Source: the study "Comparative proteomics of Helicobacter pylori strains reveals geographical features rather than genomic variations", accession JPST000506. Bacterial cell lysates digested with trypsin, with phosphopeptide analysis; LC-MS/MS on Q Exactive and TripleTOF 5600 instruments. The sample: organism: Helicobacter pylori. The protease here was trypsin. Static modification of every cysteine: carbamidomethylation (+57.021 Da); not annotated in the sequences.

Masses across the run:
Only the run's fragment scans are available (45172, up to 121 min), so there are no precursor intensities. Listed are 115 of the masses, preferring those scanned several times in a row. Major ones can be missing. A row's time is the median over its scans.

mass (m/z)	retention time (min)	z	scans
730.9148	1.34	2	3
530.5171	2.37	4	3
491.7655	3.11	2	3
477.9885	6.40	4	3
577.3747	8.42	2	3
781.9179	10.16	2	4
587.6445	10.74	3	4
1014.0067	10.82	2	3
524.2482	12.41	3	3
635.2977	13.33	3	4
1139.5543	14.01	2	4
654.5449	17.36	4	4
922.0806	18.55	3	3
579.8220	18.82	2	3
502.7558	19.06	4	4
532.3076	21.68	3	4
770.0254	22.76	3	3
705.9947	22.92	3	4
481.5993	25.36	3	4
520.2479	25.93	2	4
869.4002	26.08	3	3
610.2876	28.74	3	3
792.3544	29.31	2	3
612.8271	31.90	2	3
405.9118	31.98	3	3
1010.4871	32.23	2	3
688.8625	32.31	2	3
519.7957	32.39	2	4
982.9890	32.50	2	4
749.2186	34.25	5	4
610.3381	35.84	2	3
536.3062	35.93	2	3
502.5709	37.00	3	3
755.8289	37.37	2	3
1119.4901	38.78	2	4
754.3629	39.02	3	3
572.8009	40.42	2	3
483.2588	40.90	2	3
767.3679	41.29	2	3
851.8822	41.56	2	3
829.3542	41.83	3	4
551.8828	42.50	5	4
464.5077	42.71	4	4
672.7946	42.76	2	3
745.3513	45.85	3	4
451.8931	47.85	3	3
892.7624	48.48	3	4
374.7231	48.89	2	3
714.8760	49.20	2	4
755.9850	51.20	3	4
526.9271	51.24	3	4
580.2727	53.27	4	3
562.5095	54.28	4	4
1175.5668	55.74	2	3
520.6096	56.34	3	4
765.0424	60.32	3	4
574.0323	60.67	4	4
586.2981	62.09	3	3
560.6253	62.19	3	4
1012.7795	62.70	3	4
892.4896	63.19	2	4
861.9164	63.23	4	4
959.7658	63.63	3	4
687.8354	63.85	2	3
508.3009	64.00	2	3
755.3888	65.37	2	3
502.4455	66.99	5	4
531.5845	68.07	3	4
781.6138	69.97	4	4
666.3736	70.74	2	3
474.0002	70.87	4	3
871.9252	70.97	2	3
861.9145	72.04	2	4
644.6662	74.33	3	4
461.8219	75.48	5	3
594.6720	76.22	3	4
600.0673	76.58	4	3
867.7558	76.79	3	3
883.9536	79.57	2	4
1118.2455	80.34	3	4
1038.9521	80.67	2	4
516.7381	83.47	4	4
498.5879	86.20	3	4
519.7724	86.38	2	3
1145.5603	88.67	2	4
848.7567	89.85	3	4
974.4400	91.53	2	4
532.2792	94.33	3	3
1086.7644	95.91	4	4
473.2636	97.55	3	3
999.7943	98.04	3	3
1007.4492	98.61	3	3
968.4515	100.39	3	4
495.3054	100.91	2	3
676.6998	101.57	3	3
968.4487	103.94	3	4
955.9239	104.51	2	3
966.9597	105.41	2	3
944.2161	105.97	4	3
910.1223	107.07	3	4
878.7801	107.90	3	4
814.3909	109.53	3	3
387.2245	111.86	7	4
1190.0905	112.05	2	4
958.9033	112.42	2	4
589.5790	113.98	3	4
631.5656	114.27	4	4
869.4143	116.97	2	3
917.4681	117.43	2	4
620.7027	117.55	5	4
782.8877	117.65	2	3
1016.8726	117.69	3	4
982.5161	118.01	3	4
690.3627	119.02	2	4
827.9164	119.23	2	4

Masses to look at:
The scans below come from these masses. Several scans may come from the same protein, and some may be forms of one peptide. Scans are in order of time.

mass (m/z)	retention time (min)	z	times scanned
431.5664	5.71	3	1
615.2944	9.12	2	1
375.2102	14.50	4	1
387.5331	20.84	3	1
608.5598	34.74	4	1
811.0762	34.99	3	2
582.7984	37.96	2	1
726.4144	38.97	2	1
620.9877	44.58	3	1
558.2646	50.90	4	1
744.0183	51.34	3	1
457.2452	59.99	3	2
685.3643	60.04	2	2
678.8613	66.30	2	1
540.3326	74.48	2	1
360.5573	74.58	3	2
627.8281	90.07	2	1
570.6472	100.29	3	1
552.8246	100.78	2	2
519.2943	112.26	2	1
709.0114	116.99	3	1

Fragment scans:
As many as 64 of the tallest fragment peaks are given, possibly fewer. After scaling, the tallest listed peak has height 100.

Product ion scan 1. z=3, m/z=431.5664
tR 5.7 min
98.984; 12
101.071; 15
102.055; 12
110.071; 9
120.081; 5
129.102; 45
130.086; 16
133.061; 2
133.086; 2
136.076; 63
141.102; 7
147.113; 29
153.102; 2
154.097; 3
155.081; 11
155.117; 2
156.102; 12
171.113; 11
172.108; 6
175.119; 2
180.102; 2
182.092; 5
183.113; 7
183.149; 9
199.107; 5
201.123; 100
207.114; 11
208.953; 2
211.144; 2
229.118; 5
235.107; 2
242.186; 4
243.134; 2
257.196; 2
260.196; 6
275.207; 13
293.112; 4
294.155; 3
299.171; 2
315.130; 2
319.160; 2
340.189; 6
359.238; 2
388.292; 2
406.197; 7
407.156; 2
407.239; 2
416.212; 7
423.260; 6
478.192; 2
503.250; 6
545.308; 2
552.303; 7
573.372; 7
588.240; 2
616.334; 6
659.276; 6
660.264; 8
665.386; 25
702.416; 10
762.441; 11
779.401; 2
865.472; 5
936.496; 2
Call: DIQAYENAIKK, 0.50; or DLQAYENAIKK, 0.50
Mass alone cannot separate the I and L versions.
Peak labels, taking the likeliest candidate:
101.07,imm. Q
102.06,imm. E
129.10,y1-H2O
130.09,y1-NH3
136.08,imm. Y
147.11,y1
201.12,a2
207.11,int. AY-CO
229.12,b2
235.11,int. AY
242.19,int. IK
257.20,y2-H2O
275.21,y2
293.11,int. YE
299.17,int. NAI
315.13,int. ENA
388.29,y3
407.16,int. YEN
478.19,int. AYEN
573.37,y5
702.42,y6
865.47,y7

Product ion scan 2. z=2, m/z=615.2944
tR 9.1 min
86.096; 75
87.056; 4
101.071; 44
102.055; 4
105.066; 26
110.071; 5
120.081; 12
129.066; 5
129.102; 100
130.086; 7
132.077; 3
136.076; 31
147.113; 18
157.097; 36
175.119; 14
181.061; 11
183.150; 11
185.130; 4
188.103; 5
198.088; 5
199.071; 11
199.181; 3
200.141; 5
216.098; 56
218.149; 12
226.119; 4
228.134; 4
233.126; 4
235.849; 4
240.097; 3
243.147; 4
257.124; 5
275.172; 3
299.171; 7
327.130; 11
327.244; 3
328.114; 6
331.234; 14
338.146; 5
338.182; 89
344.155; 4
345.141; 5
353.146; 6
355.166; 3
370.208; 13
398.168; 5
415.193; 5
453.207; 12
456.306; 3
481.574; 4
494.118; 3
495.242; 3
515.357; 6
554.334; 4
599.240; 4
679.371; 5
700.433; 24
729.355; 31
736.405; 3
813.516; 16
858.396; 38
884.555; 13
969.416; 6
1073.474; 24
Call: GVSQEIYDYR, 0.99
Peak labels:
86.10,imm. L/I
101.07,imm. Q
102.06,imm. E
129.10,a2
136.08,imm. Y
157.10,b2
175.12,y1
226.12,b3-H2O
327.13,int. SQE-H2O
338.18,y2
345.14,int. SQE
453.21,y3
599.24,y4-NH3
729.36,y5
858.40,y6
1073.47,y8
Probably mixed in: TNQALGQALLAK, 2+, precursor 614.36. Ions: y1 147.11, b2 216.10, y2 218.15, y3 331.23, b3 344.16, b4 415.19, y5 515.36, y7 700.43, y8 813.52, y9 884.56

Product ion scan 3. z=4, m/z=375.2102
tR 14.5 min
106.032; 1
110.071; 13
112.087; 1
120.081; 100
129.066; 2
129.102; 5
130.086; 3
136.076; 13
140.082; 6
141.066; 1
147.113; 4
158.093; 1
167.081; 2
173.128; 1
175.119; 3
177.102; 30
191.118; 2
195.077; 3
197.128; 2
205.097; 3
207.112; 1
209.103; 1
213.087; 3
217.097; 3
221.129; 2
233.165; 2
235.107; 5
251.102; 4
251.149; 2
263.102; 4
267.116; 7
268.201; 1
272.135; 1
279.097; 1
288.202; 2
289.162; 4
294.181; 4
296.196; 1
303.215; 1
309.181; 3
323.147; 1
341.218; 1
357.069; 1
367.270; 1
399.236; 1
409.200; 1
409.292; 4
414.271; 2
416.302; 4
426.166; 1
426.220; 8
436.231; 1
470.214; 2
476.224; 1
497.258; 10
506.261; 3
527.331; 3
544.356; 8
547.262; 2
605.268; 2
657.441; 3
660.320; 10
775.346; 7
Call: EELHNAFLQLRK, 0.90
Peak labels:
110.07,imm. H
112.09,imm. R-NH3
120.08,imm. F
129.10,y1-H2O
130.09,y1-NH3
147.11,y1
251.15,int. LH
303.22,y2
323.15,int. HNA
416.30,y3
436.23,int. LHNA
470.21,int. HNAF
527.33,y4-NH3
544.36,y4
605.27,b5-H2O
657.44,y5

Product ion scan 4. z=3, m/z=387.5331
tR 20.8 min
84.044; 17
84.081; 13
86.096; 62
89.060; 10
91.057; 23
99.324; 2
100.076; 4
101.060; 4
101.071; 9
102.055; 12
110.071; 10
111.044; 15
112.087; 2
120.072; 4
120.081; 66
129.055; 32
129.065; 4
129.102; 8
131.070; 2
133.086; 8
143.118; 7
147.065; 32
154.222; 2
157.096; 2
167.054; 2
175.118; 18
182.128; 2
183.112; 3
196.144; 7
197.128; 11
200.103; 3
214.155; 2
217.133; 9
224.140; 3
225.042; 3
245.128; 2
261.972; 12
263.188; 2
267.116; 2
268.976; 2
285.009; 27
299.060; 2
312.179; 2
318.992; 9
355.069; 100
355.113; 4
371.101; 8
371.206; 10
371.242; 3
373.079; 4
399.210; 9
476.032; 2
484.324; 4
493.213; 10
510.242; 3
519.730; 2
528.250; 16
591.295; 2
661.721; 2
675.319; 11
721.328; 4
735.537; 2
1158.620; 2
Call: QIFPFESHR, 0.99
Peak labels:
84.04,imm. E-H2O
86.10,imm. L/I
101.07,a1
102.06,imm. E
110.07,imm. H
112.09,imm. R-NH3
120.08,imm. F
175.12,y1
214.16,a2
224.14,b2-H2O
312.18,y2
371.21,b3-H2O
399.21,y3
510.24,y4-H2O
528.25,y4
675.32,y5

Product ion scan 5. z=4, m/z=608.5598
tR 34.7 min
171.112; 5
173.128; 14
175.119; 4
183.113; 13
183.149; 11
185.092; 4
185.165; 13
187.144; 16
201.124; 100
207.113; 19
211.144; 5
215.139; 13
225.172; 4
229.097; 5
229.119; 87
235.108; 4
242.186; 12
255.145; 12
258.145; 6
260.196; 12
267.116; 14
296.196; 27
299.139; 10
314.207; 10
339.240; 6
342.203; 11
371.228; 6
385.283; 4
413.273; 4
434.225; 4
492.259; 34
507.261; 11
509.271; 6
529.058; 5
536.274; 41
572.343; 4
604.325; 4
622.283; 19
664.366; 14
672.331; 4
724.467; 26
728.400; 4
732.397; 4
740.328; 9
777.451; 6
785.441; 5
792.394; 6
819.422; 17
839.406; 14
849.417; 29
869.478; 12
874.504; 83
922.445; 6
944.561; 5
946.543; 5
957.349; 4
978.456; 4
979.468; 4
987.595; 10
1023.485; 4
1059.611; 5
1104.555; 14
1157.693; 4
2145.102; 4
Call: VTIVPENRNEVTTEGGLDCSLK, 0.90
Peak labels:
173.13,a2
183.11,b2-H2O
201.12,b2
242.19,y2-H2O
260.20,y2
296.20,b3-H2O
314.21,b3
385.28,a4
413.27,b4
507.26,y4
622.28,y5
740.33,int. PENRNE
792.39,y7
849.42,y8
978.46,y9
979.47,y9 isotope

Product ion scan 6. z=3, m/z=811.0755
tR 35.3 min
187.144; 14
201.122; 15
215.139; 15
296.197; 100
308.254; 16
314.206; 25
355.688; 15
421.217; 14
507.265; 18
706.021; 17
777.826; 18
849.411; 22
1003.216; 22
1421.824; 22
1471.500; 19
The same neutral mass as scan 5, at another charge. Shared peaks include that scan's b2, b3, y4 and y8.
Call: VTIVPENRNEVTTEGGLDCSLK, 0.60
Peak labels:
187.14,int. TI-CO
201.12,b2
215.14,int. TI
296.20,b3-H2O
314.21,b3
507.27,y4
849.41,y8

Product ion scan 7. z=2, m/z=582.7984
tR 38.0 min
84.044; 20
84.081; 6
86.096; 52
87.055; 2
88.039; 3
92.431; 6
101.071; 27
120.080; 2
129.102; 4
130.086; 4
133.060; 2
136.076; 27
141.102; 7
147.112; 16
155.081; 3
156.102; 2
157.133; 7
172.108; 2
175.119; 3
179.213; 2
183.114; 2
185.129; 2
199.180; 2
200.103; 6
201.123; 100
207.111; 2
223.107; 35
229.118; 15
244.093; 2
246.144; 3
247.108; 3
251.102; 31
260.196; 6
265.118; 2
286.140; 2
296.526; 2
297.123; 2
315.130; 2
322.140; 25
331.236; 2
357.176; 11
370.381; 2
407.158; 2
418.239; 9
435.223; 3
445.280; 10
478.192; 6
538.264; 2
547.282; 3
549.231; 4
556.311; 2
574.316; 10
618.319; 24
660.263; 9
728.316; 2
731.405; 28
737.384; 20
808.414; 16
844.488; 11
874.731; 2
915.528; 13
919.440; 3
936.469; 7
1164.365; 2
Call: DIQAYENAIK, 0.50; or DLQAYENAIK, 0.50
Mass alone cannot separate the I and L versions.
Peak labels, taking the likeliest candidate:
84.04,imm. E-H2O
84.08,imm. K-NH3
86.10,imm. L/I
87.06,imm. N
88.04,a1
101.07,imm. Q
129.10,y1-H2O
130.09,y1-NH3
136.08,imm. Y
147.11,y1
157.13,int. AI-CO
172.11,int. QA-CO
185.13,int. AI
200.10,int. QA
201.12,a2
229.12,b2
244.09,int. EN
260.20,y2
315.13,int. ENA
331.24,y3
357.18,b3
407.16,int. YEN
445.28,y4
478.19,int. AYEN
556.31,y5-H2O
574.32,y5
737.38,y6
808.41,y7
919.44,y8-NH3
936.47,y8
Probably mixed in: SYAILAEATAR, 2+, precursor 583.32. Ions: y1 175.12, b2 251.10, b3 322.14, y4 418.24, b4 435.22, y5 547.28, y6 618.32, y7 731.41, y8 844.49, y9 915.53

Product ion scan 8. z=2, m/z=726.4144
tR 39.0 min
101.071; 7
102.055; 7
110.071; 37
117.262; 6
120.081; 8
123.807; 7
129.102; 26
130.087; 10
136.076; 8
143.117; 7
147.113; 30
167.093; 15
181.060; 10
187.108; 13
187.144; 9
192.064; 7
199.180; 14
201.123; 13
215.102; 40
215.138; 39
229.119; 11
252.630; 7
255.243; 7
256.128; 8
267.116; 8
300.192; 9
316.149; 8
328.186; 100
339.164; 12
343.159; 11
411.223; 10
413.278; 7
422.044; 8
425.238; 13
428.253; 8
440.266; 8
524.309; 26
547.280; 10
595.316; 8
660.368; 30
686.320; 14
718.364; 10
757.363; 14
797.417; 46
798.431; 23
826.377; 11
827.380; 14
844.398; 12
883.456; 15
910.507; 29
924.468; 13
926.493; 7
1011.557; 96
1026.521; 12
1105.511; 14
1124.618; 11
Call: VDLITIHLREDK, 0.99
Peak labels:
102.06,imm. E
110.07,imm. H
129.10,y1-H2O
130.09,y1-NH3
147.11,y1
187.11,a2
187.14,int. IT-CO
201.12,int. DL-CO
215.10,b2
215.14,int. IT
229.12,int. DL
300.19,a3
328.19,b3
524.31,b5-H2O
547.28,y4
660.37,y5
797.42,y6
910.51,y7
1011.56,y8

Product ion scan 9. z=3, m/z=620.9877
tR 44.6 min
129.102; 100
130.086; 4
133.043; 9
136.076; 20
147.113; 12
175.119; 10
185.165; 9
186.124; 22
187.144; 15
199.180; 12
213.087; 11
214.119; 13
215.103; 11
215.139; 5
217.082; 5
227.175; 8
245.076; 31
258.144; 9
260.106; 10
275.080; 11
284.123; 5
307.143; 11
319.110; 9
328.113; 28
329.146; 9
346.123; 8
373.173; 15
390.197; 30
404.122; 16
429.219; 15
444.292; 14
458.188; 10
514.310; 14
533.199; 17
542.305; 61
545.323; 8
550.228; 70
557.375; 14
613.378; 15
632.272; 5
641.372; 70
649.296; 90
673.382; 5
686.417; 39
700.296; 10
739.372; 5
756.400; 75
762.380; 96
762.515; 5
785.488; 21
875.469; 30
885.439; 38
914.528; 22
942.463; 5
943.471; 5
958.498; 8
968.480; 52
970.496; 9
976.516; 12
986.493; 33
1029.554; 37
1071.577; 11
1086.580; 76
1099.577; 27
Call: RNASLVDETLIVCNEK, 0.99
Peak labels:
129.10,y1-H2O
130.09,y1-NH3
133.04,imm. C(cam)
147.11,y1
187.14,int. TL-CO
199.18,int. LI-CO
215.10,int. VD
215.14,int. TL
217.08,int. DE-CO
227.18,int. LI
245.08,int. DE
258.14,y2-H2O
260.11,int. VC
275.08,int. CN
328.11,int. DET-H2O
346.12,int. DET
373.17,y3-NH3
390.20,y3
404.12,int. CNE
429.22,b4
514.31,a5
533.20,y4-NH3
542.31,b5
550.23,y4
613.38,a6
632.27,y5-NH3
641.37,b6
649.30,y5
739.37,b7-NH3
756.40,b7
762.38,y6
875.47,y7
885.44,b8
958.50,y8-H2O
968.48,b9-H2O
976.52,y8
986.49,b9
1071.58,a10
1099.58,b10

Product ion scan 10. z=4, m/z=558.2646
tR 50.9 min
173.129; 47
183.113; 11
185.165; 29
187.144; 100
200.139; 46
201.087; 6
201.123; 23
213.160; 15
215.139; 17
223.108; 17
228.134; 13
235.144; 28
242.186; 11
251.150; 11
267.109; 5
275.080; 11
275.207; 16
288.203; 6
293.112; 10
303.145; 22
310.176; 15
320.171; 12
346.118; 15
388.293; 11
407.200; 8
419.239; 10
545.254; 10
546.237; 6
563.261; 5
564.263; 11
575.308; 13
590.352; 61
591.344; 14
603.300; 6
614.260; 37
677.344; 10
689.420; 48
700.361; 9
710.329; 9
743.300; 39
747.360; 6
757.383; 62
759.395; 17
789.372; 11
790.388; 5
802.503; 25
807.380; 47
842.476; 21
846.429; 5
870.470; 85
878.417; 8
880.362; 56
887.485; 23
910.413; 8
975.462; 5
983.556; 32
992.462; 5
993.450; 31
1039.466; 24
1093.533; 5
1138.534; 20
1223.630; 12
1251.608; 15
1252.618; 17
Call: VYRPWGSYEVLHESGCYK, 0.99
Peak labels:
235.14,a2
310.18,y2
419.24,b3
603.30,int. YRPW
614.26,y5
743.30,y6
759.40,b6
846.43,b7
880.36,y7
975.46,y16-H2O++
992.46,b8-NH3
993.45,y8
1138.53,b9

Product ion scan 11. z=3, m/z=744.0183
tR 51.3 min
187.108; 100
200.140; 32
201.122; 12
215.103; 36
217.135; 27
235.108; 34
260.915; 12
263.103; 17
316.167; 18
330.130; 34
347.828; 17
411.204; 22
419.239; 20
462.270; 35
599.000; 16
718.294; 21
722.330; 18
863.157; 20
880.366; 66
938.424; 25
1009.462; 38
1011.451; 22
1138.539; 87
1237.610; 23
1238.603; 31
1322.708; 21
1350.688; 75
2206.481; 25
The same neutral mass as scan 10, in a different charge state and at about the same time. Recurring here: that scan's b3, b9 and y7.
Call: VYRPWGSYEVLHESGCYK, 0.60
Peak labels:
201.12,b3-H2O++
419.24,b3
880.37,y7
1138.54,b9
1237.61,b10
1238.60,b10 isotope
1350.69,b11

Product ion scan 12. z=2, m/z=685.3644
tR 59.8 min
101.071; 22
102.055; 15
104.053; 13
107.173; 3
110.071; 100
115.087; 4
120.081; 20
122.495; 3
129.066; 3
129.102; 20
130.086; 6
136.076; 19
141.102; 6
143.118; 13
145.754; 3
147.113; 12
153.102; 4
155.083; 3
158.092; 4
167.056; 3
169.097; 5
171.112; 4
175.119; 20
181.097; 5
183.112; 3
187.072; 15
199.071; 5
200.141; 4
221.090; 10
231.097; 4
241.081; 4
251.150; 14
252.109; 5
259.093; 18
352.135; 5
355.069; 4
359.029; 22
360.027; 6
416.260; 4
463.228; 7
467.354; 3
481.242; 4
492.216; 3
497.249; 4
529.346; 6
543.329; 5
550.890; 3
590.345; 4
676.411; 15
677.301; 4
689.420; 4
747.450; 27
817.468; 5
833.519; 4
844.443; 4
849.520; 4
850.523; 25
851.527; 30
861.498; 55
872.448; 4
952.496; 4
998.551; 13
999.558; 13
Compared with scan 3, the neutral mass is about 128.10 Da lighter. Shifted by that mass: scan 3's y2 to 175.12 (y1 here), y4 to 416.26 (y3 here), y5 to 529.35 (y4 here).
Call: EELHNAFLQLR, 0.99
Peak labels:
101.07,imm. Q
102.06,a1
110.07,imm. H
120.08,imm. F
158.09,y1-NH3
175.12,y1
231.10,a2
241.08,b2-H2O
251.15,int. LH
252.11,int. HN
259.09,b2
416.26,y3
529.35,y4
676.41,y5
747.45,y6
861.50,y7
998.55,y8
999.56,y8 isotope

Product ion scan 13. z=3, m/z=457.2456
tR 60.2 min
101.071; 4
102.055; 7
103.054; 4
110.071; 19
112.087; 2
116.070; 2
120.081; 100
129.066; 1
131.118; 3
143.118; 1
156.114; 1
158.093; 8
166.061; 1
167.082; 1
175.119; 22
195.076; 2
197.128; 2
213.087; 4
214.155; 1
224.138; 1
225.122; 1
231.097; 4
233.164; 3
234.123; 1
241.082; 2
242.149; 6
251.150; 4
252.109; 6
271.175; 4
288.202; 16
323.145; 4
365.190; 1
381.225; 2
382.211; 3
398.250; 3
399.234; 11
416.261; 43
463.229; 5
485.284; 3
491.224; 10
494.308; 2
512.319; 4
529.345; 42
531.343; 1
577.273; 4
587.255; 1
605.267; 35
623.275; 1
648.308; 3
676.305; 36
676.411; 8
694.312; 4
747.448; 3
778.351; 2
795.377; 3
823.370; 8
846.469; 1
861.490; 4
Same neutral mass as scan 12, at another charge and at about the same time. Recurring here: scan 12's y1, y3, y4, y5, y6 and y7.
Call: EELHNAFLQLR, 0.99
Peak labels:
101.07,imm. Q
102.06,a1
110.07,imm. H
112.09,imm. R-NH3
120.08,imm. F
158.09,y1-NH3
175.12,y1
214.16,int. LQ-CO
231.10,a2
241.08,b2-H2O
242.15,int. LQ
251.15,int. LH
252.11,int. HN
271.18,y2-NH3
288.20,y2
323.15,int. HNA
365.19,int. LHN
398.25,y3-H2O
399.23,y3-NH3
416.26,y3
491.22,b4-H2O
512.32,y4-NH3
529.35,y4
605.27,b5-H2O
623.28,b5
676.31,b6-H2O
676.41,y5
694.31,b6
747.45,y6
823.37,b7-H2O
861.49,y7

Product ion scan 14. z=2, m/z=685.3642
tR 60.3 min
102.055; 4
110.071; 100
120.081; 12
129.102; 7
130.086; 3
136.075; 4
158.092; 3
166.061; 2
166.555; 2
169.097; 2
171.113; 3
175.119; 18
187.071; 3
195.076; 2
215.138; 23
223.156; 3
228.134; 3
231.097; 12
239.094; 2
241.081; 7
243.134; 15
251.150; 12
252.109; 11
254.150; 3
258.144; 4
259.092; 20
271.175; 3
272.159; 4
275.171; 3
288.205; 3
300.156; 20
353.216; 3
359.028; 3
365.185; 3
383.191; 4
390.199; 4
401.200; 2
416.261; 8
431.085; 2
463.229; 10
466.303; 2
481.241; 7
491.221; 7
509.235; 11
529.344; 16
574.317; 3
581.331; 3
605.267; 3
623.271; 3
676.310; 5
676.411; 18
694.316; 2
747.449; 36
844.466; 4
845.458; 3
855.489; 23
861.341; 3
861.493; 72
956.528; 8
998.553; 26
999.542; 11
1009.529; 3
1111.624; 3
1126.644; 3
Same precursor as scan 12. Shared peaks include scan 12's b2, y1, y3, y4, y5, y6, y7 and y8.
Call: EELHNAFLQLR, 0.99
Peak labels:
102.06,a1
110.07,imm. H
120.08,imm. F
158.09,y1-NH3
175.12,y1
223.16,int. LH-CO
231.10,a2
241.08,b2-H2O
251.15,int. LH
252.11,int. HN
259.09,b2
271.18,y2-NH3
288.21,y2
416.26,y3
481.24,a4
491.22,b4-H2O
509.24,b4
529.34,y4
605.27,b5-H2O
623.27,b5
676.31,b6-H2O
676.41,y5
694.32,b6
747.45,y6
844.47,y7-NH3
861.49,y7
998.55,y8
1111.62,y9
Probably mixed in: IEGLTPAIAIDQK, 2+, precursor 684.89. Ions: b2 243.13, y2 275.17, b3 300.16, y3 390.20, y5 574.32, y8 855.49, y11 1126.64

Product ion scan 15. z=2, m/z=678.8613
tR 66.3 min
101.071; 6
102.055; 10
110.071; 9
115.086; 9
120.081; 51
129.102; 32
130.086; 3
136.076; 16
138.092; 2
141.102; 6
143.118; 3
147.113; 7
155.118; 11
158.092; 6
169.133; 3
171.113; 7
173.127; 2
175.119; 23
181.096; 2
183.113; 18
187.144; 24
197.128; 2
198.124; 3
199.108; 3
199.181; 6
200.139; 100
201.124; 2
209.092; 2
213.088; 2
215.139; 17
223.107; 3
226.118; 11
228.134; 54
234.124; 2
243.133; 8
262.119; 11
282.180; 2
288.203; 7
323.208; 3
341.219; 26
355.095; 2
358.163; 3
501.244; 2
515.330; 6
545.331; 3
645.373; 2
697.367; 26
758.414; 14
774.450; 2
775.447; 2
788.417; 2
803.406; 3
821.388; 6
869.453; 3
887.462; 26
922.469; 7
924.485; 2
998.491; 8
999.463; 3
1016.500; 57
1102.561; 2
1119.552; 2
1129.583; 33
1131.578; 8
Call: unassigned

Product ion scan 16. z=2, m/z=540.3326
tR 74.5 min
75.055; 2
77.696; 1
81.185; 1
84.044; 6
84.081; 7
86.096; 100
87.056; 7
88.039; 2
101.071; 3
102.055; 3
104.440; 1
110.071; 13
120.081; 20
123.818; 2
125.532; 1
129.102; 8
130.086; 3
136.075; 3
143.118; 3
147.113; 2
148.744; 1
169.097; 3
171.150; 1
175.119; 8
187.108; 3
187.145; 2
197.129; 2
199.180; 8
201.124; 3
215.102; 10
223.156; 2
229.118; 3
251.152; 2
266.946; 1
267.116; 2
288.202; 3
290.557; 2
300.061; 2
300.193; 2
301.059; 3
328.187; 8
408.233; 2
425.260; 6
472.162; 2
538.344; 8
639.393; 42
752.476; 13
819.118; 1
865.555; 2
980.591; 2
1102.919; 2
Compared with scan 8, the neutral mass is about 372.16 Da lighter. The peaks in common include that scan's b2 and b3. Shifted by that mass: that scan's y4 to 175.12 (y1 here), y5 to 288.20 (y2 here), y6 to 425.26 (y3 here), y7 to 538.34 (y4 here), y8 to 639.39 (y5 here).
Call: VDLITIHLR, 0.99
Peak labels:
86.10,imm. L/I
88.04,imm. D
110.07,imm. H
175.12,y1
187.11,a2
201.12,int. DL-CO
215.10,b2
223.16,int. IH-CO
229.12,int. DL
251.15,int. IH
288.20,y2
300.19,a3
328.19,b3
408.23,y3-NH3
425.26,y3
538.34,y4
639.39,y5
752.48,y6
865.56,y7
980.59,y8

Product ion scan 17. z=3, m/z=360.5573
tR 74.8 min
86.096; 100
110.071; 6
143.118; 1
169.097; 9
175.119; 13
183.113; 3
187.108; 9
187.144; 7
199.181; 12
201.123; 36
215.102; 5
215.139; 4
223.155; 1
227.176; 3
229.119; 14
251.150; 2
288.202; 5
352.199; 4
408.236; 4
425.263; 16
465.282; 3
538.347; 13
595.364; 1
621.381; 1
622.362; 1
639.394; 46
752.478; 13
The same neutral mass as scan 16, at another charge and at about the same time. The peaks in common include that scan's b2, y1, y2, y3, y4, y5 and y6.
Call: VDLITIHLR, 0.99
Peak labels:
86.10,imm. L/I
110.07,imm. H
175.12,y1
187.11,a2
187.14,int. IT-CO
199.18,int. LI-CO
201.12,int. DL-CO
215.10,b2
215.14,int. IT
223.16,int. IH-CO
227.18,int. LI
229.12,int. DL
251.15,int. IH
288.20,y2
352.20,int. TIH
408.24,y3-NH3
425.26,y3
465.28,int. ITIH
538.35,y4
621.38,y5-H2O
622.36,y5-NH3
639.39,y5
752.48,y6

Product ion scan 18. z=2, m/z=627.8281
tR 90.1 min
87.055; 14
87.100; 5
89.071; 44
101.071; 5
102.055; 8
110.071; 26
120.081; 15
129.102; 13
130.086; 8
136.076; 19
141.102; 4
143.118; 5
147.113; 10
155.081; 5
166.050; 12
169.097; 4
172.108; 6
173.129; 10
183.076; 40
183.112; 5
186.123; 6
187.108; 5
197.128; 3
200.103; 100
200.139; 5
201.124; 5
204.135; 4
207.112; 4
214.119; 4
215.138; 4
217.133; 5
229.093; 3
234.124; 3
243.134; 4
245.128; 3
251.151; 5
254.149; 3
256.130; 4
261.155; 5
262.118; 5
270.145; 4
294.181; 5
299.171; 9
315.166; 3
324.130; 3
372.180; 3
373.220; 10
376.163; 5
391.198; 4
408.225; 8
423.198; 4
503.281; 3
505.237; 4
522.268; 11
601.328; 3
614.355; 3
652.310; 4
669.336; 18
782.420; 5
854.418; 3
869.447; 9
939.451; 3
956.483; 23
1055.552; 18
Call: AQVSSIFNNFK, 0.99
Peak labels:
87.06,imm. N
101.07,imm. Q
120.08,imm. F
129.10,y1-H2O
130.09,y1-NH3
147.11,y1
169.10,int. VS-H2O
172.11,a2
173.13,int. SI-CO
183.08,b2-NH3
183.11,int. SI-H2O
187.11,int. VS
200.10,b2
201.12,int. SI
229.09,int. NN
234.12,int. FN-CO
262.12,int. FN
294.18,y2
299.17,b3
315.17,int. QVS
376.16,int. FNN
391.20,y3-NH3
408.23,y3
505.24,y4-NH3
522.27,y4
652.31,y5-NH3
669.34,y5
782.42,y6
869.45,y7
939.45,y8-NH3
956.48,y8
1055.55,y9

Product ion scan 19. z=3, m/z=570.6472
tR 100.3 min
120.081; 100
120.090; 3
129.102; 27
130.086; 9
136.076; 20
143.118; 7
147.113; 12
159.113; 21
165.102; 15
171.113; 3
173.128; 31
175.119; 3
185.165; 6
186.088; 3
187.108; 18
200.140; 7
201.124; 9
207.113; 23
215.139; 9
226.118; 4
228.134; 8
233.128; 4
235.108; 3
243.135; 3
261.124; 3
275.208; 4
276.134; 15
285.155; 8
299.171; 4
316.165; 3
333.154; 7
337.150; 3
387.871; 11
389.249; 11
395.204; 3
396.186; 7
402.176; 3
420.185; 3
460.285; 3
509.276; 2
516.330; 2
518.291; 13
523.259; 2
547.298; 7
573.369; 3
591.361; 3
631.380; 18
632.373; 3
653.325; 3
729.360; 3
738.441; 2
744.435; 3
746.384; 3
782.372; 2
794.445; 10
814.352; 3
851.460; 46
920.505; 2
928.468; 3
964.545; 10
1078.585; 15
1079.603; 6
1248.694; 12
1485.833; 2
Call: VSFQGLNIGYIENKK, 0.99
Peak labels:
120.08,imm. F
129.10,y1-H2O
130.09,y1-NH3
136.08,imm. Y
143.12,int. GL-CO
147.11,y1
159.11,a2
171.11,int. GL
186.09,int. QG
187.11,b2
200.14,int. LN-CO
207.11,int. SF-CO
215.14,int. IE-CO
228.13,int. LN
235.11,int. SF
243.14,int. IE
275.21,y2
276.13,int. FQ
285.16,int. GLN
299.17,int. QGL
316.17,b3-H2O
333.15,int. FQG
389.25,y3
420.19,int. SFQG
518.29,y4
631.38,y5
729.36,b7-NH3
746.38,b7
794.45,y6
851.46,y7
964.55,y8
1078.59,y9
1248.69,y11

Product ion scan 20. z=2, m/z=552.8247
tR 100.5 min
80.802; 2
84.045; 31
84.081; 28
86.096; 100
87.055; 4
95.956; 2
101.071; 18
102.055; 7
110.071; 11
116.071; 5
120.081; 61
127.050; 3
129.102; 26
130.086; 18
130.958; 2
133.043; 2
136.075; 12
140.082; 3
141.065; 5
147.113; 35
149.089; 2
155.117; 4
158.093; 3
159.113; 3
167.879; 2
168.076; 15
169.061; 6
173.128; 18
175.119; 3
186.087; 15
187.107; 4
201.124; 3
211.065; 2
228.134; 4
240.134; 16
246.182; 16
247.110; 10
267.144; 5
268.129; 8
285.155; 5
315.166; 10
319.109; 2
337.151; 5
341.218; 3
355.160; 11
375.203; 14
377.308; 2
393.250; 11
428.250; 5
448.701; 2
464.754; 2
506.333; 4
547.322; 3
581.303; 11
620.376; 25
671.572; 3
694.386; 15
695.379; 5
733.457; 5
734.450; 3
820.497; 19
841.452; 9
Call: QGVSINLFVK, 0.99
Peak labels:
84.05,imm. Q-NH3
84.08,imm. K-NH3
86.10,imm. L/I
87.06,imm. N
101.07,a1
120.08,imm. F
129.10,y1-H2O
130.09,y1-NH3
147.11,y1
158.09,a2
159.11,int. VS-CO
168.08,b2-H2O
169.06,b2-NH3
173.13,int. SI-CO
186.09,b2
187.11,int. VS
201.12,int. SI
228.13,int. IN
246.18,y2
267.14,b3-H2O
268.13,b3-NH3
285.16,b3
315.17,int. SIN
341.22,int. INL
355.16,b4-NH3
375.20,int. NLF
393.25,y3
428.25,int. SINL
506.33,y4
581.30,b6-H2O
620.38,y5
694.39,b7-H2O
695.38,b7-NH3
733.46,y6
820.50,y7
841.45,b8-H2O

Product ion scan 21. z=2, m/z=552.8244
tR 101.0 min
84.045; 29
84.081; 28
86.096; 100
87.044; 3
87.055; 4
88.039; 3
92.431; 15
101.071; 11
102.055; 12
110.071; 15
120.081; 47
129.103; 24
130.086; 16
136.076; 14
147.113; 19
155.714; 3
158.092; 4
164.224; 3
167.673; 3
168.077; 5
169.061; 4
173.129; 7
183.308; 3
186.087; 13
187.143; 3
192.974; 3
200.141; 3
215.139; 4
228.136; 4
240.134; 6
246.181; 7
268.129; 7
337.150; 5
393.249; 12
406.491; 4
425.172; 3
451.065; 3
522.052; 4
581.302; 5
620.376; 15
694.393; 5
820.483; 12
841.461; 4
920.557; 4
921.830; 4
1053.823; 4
The same precursor as scan 20. Recurring here: scan 20's b2, y1, y2, y3 and y5.
Call: QGVSINLFVK, 0.99
Peak labels:
84.05,imm. Q-NH3
84.08,imm. K-NH3
86.10,imm. L/I
87.06,imm. N
101.07,a1
120.08,imm. F
129.10,y1-H2O
130.09,y1-NH3
147.11,y1
158.09,a2
168.08,b2-H2O
169.06,b2-NH3
186.09,b2
200.14,int. IN-CO
228.14,int. IN
246.18,y2
268.13,b3-NH3
393.25,y3
581.30,b6-H2O
620.38,y5
694.39,b7-H2O
841.46,b8-H2O

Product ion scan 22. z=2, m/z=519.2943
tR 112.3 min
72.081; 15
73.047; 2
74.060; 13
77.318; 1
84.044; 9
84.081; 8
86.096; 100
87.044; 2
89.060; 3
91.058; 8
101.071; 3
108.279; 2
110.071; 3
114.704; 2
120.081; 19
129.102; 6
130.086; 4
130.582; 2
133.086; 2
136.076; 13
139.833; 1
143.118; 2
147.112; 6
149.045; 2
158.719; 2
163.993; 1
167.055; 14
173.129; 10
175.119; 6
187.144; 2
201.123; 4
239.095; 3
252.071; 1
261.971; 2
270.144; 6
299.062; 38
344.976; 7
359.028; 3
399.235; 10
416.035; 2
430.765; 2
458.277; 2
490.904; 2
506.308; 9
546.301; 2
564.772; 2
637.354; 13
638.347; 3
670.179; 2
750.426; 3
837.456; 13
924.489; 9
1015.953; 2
Call: ISSLMFLAR, 0.99
Peak labels:
86.10,imm. L/I
120.08,imm. F
173.13,a2
175.12,y1
201.12,b2
270.14,b3-H2O
506.31,y4
637.35,y5
750.43,y6
837.46,y7
924.49,y8

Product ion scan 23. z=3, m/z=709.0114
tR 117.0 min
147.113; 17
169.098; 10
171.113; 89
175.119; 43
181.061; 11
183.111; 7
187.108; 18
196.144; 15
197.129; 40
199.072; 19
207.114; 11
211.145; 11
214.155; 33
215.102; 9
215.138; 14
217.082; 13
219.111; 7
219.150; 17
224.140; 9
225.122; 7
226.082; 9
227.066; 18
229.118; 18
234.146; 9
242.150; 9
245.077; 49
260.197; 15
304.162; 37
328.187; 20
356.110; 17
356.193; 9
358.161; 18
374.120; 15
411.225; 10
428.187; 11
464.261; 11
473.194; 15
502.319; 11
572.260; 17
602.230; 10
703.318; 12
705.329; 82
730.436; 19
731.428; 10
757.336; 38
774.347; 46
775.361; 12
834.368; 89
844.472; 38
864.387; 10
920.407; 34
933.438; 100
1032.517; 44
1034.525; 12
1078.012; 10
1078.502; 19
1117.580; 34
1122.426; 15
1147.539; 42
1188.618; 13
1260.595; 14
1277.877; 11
Call: FAQNQNAYAGSENLDELLK, 0.99
Peak labels:
147.11,y1
219.11,b2
260.20,y2
502.32,y4
703.32,b6
730.44,y6
757.34,b7-NH3
774.35,b7
844.47,y7
920.41,b8-NH3
1117.58,y10
1188.62,y11

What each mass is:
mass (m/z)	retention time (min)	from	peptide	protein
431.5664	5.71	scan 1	DIQAYENAIKK (I or L uncertain)	mannose-1-phosphate guanylyltransferase (A0A496H9X4)
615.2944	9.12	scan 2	GVSQEIYDYR	site-specific DNA-methyltransferase (adenine-specific) (A0AAN1MXD9)
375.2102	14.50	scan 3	EELHNAFLQLRK	a variant or close relative of pdxJ
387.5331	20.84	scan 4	QIFPFESHR	Periplasmic protein (A0ABD7CBX8)
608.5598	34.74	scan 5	VTIVPENRNEVTTEGGLDCSLK	pdxJ
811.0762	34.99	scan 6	VTIVPENRNEVTTEGGLDCSLK (uncertain)	pdxJ, if the peptide is right
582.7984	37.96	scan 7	DIQAYENAIK (I or L uncertain)	mannose-1-phosphate guanylyltransferase (A0A496H9X4)
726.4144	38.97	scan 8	VDLITIHLREDK	pdxJ
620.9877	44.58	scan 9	RNASLVDETLIVCNEK	mannose-1-phosphate guanylyltransferase (A0A496H9X4)
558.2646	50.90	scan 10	VYRPWGSYEVLHESGCYK	mannose-1-phosphate guanylyltransferase (A0A496H9X4)
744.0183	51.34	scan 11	VYRPWGSYEVLHESGCYK (uncertain)	mannose-1-phosphate guanylyltransferase (A0A496H9X4), if the peptide is right
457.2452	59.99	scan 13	EELHNAFLQLR	pdxJ
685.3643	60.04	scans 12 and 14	EELHNAFLQLR	pdxJ
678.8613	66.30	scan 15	not assigned	-
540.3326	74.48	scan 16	VDLITIHLR	pdxJ
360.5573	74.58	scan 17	VDLITIHLR	pdxJ
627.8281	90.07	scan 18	AQVSSIFNNFK	site-specific DNA-methyltransferase (adenine-specific) (A0AAN1MXD9)
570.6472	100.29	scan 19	VSFQGLNIGYIENKK	a variant or close relative of site-specific DNA-methyltransferase (adenine-specific) (A0AAN1MXD9)
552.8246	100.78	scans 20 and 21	QGVSINLFVK	site-specific DNA-methyltransferase (adenine-specific) (A0AAN1MXD9)
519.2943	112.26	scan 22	ISSLMFLAR	Periplasmic protein (A0ABD7CBX8)
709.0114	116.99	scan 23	FAQNQNAYAGSENLDELLK	Periplasmic protein (A0ABD7CBX8)

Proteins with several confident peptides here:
- Scans 1, 7, 9 and 10: 4 peptides of mannose-1-phosphate guanylyltransferase (DD751_00605, A0A496H9X4). These scans cover residues 44-59, 116-126 and 357-374 of its 472 residues. Scan 11 may belong here too.
- Scans 2, 18, 19, 20 and 21: 4 peptides of site-specific DNA-methyltransferase (adenine-specific) (C2842_07025, A0AAN1MXD9) or of its close relatives.
- Scans 3, 5, 8, 12, 13, 14, 16 and 17: 5 peptides of Pyridoxine 5'-phosphate synthase (pdxJ, Q9ZJ29) or of its close relatives. Scan 6 may belong here too.
- Scans 4, 22 and 23: 3 peptides of Periplasmic protein (HGK51_03240, A0ABD7CBX8). These scans cover residues 47-65, 69-77 and 301-309 of its 338 residues.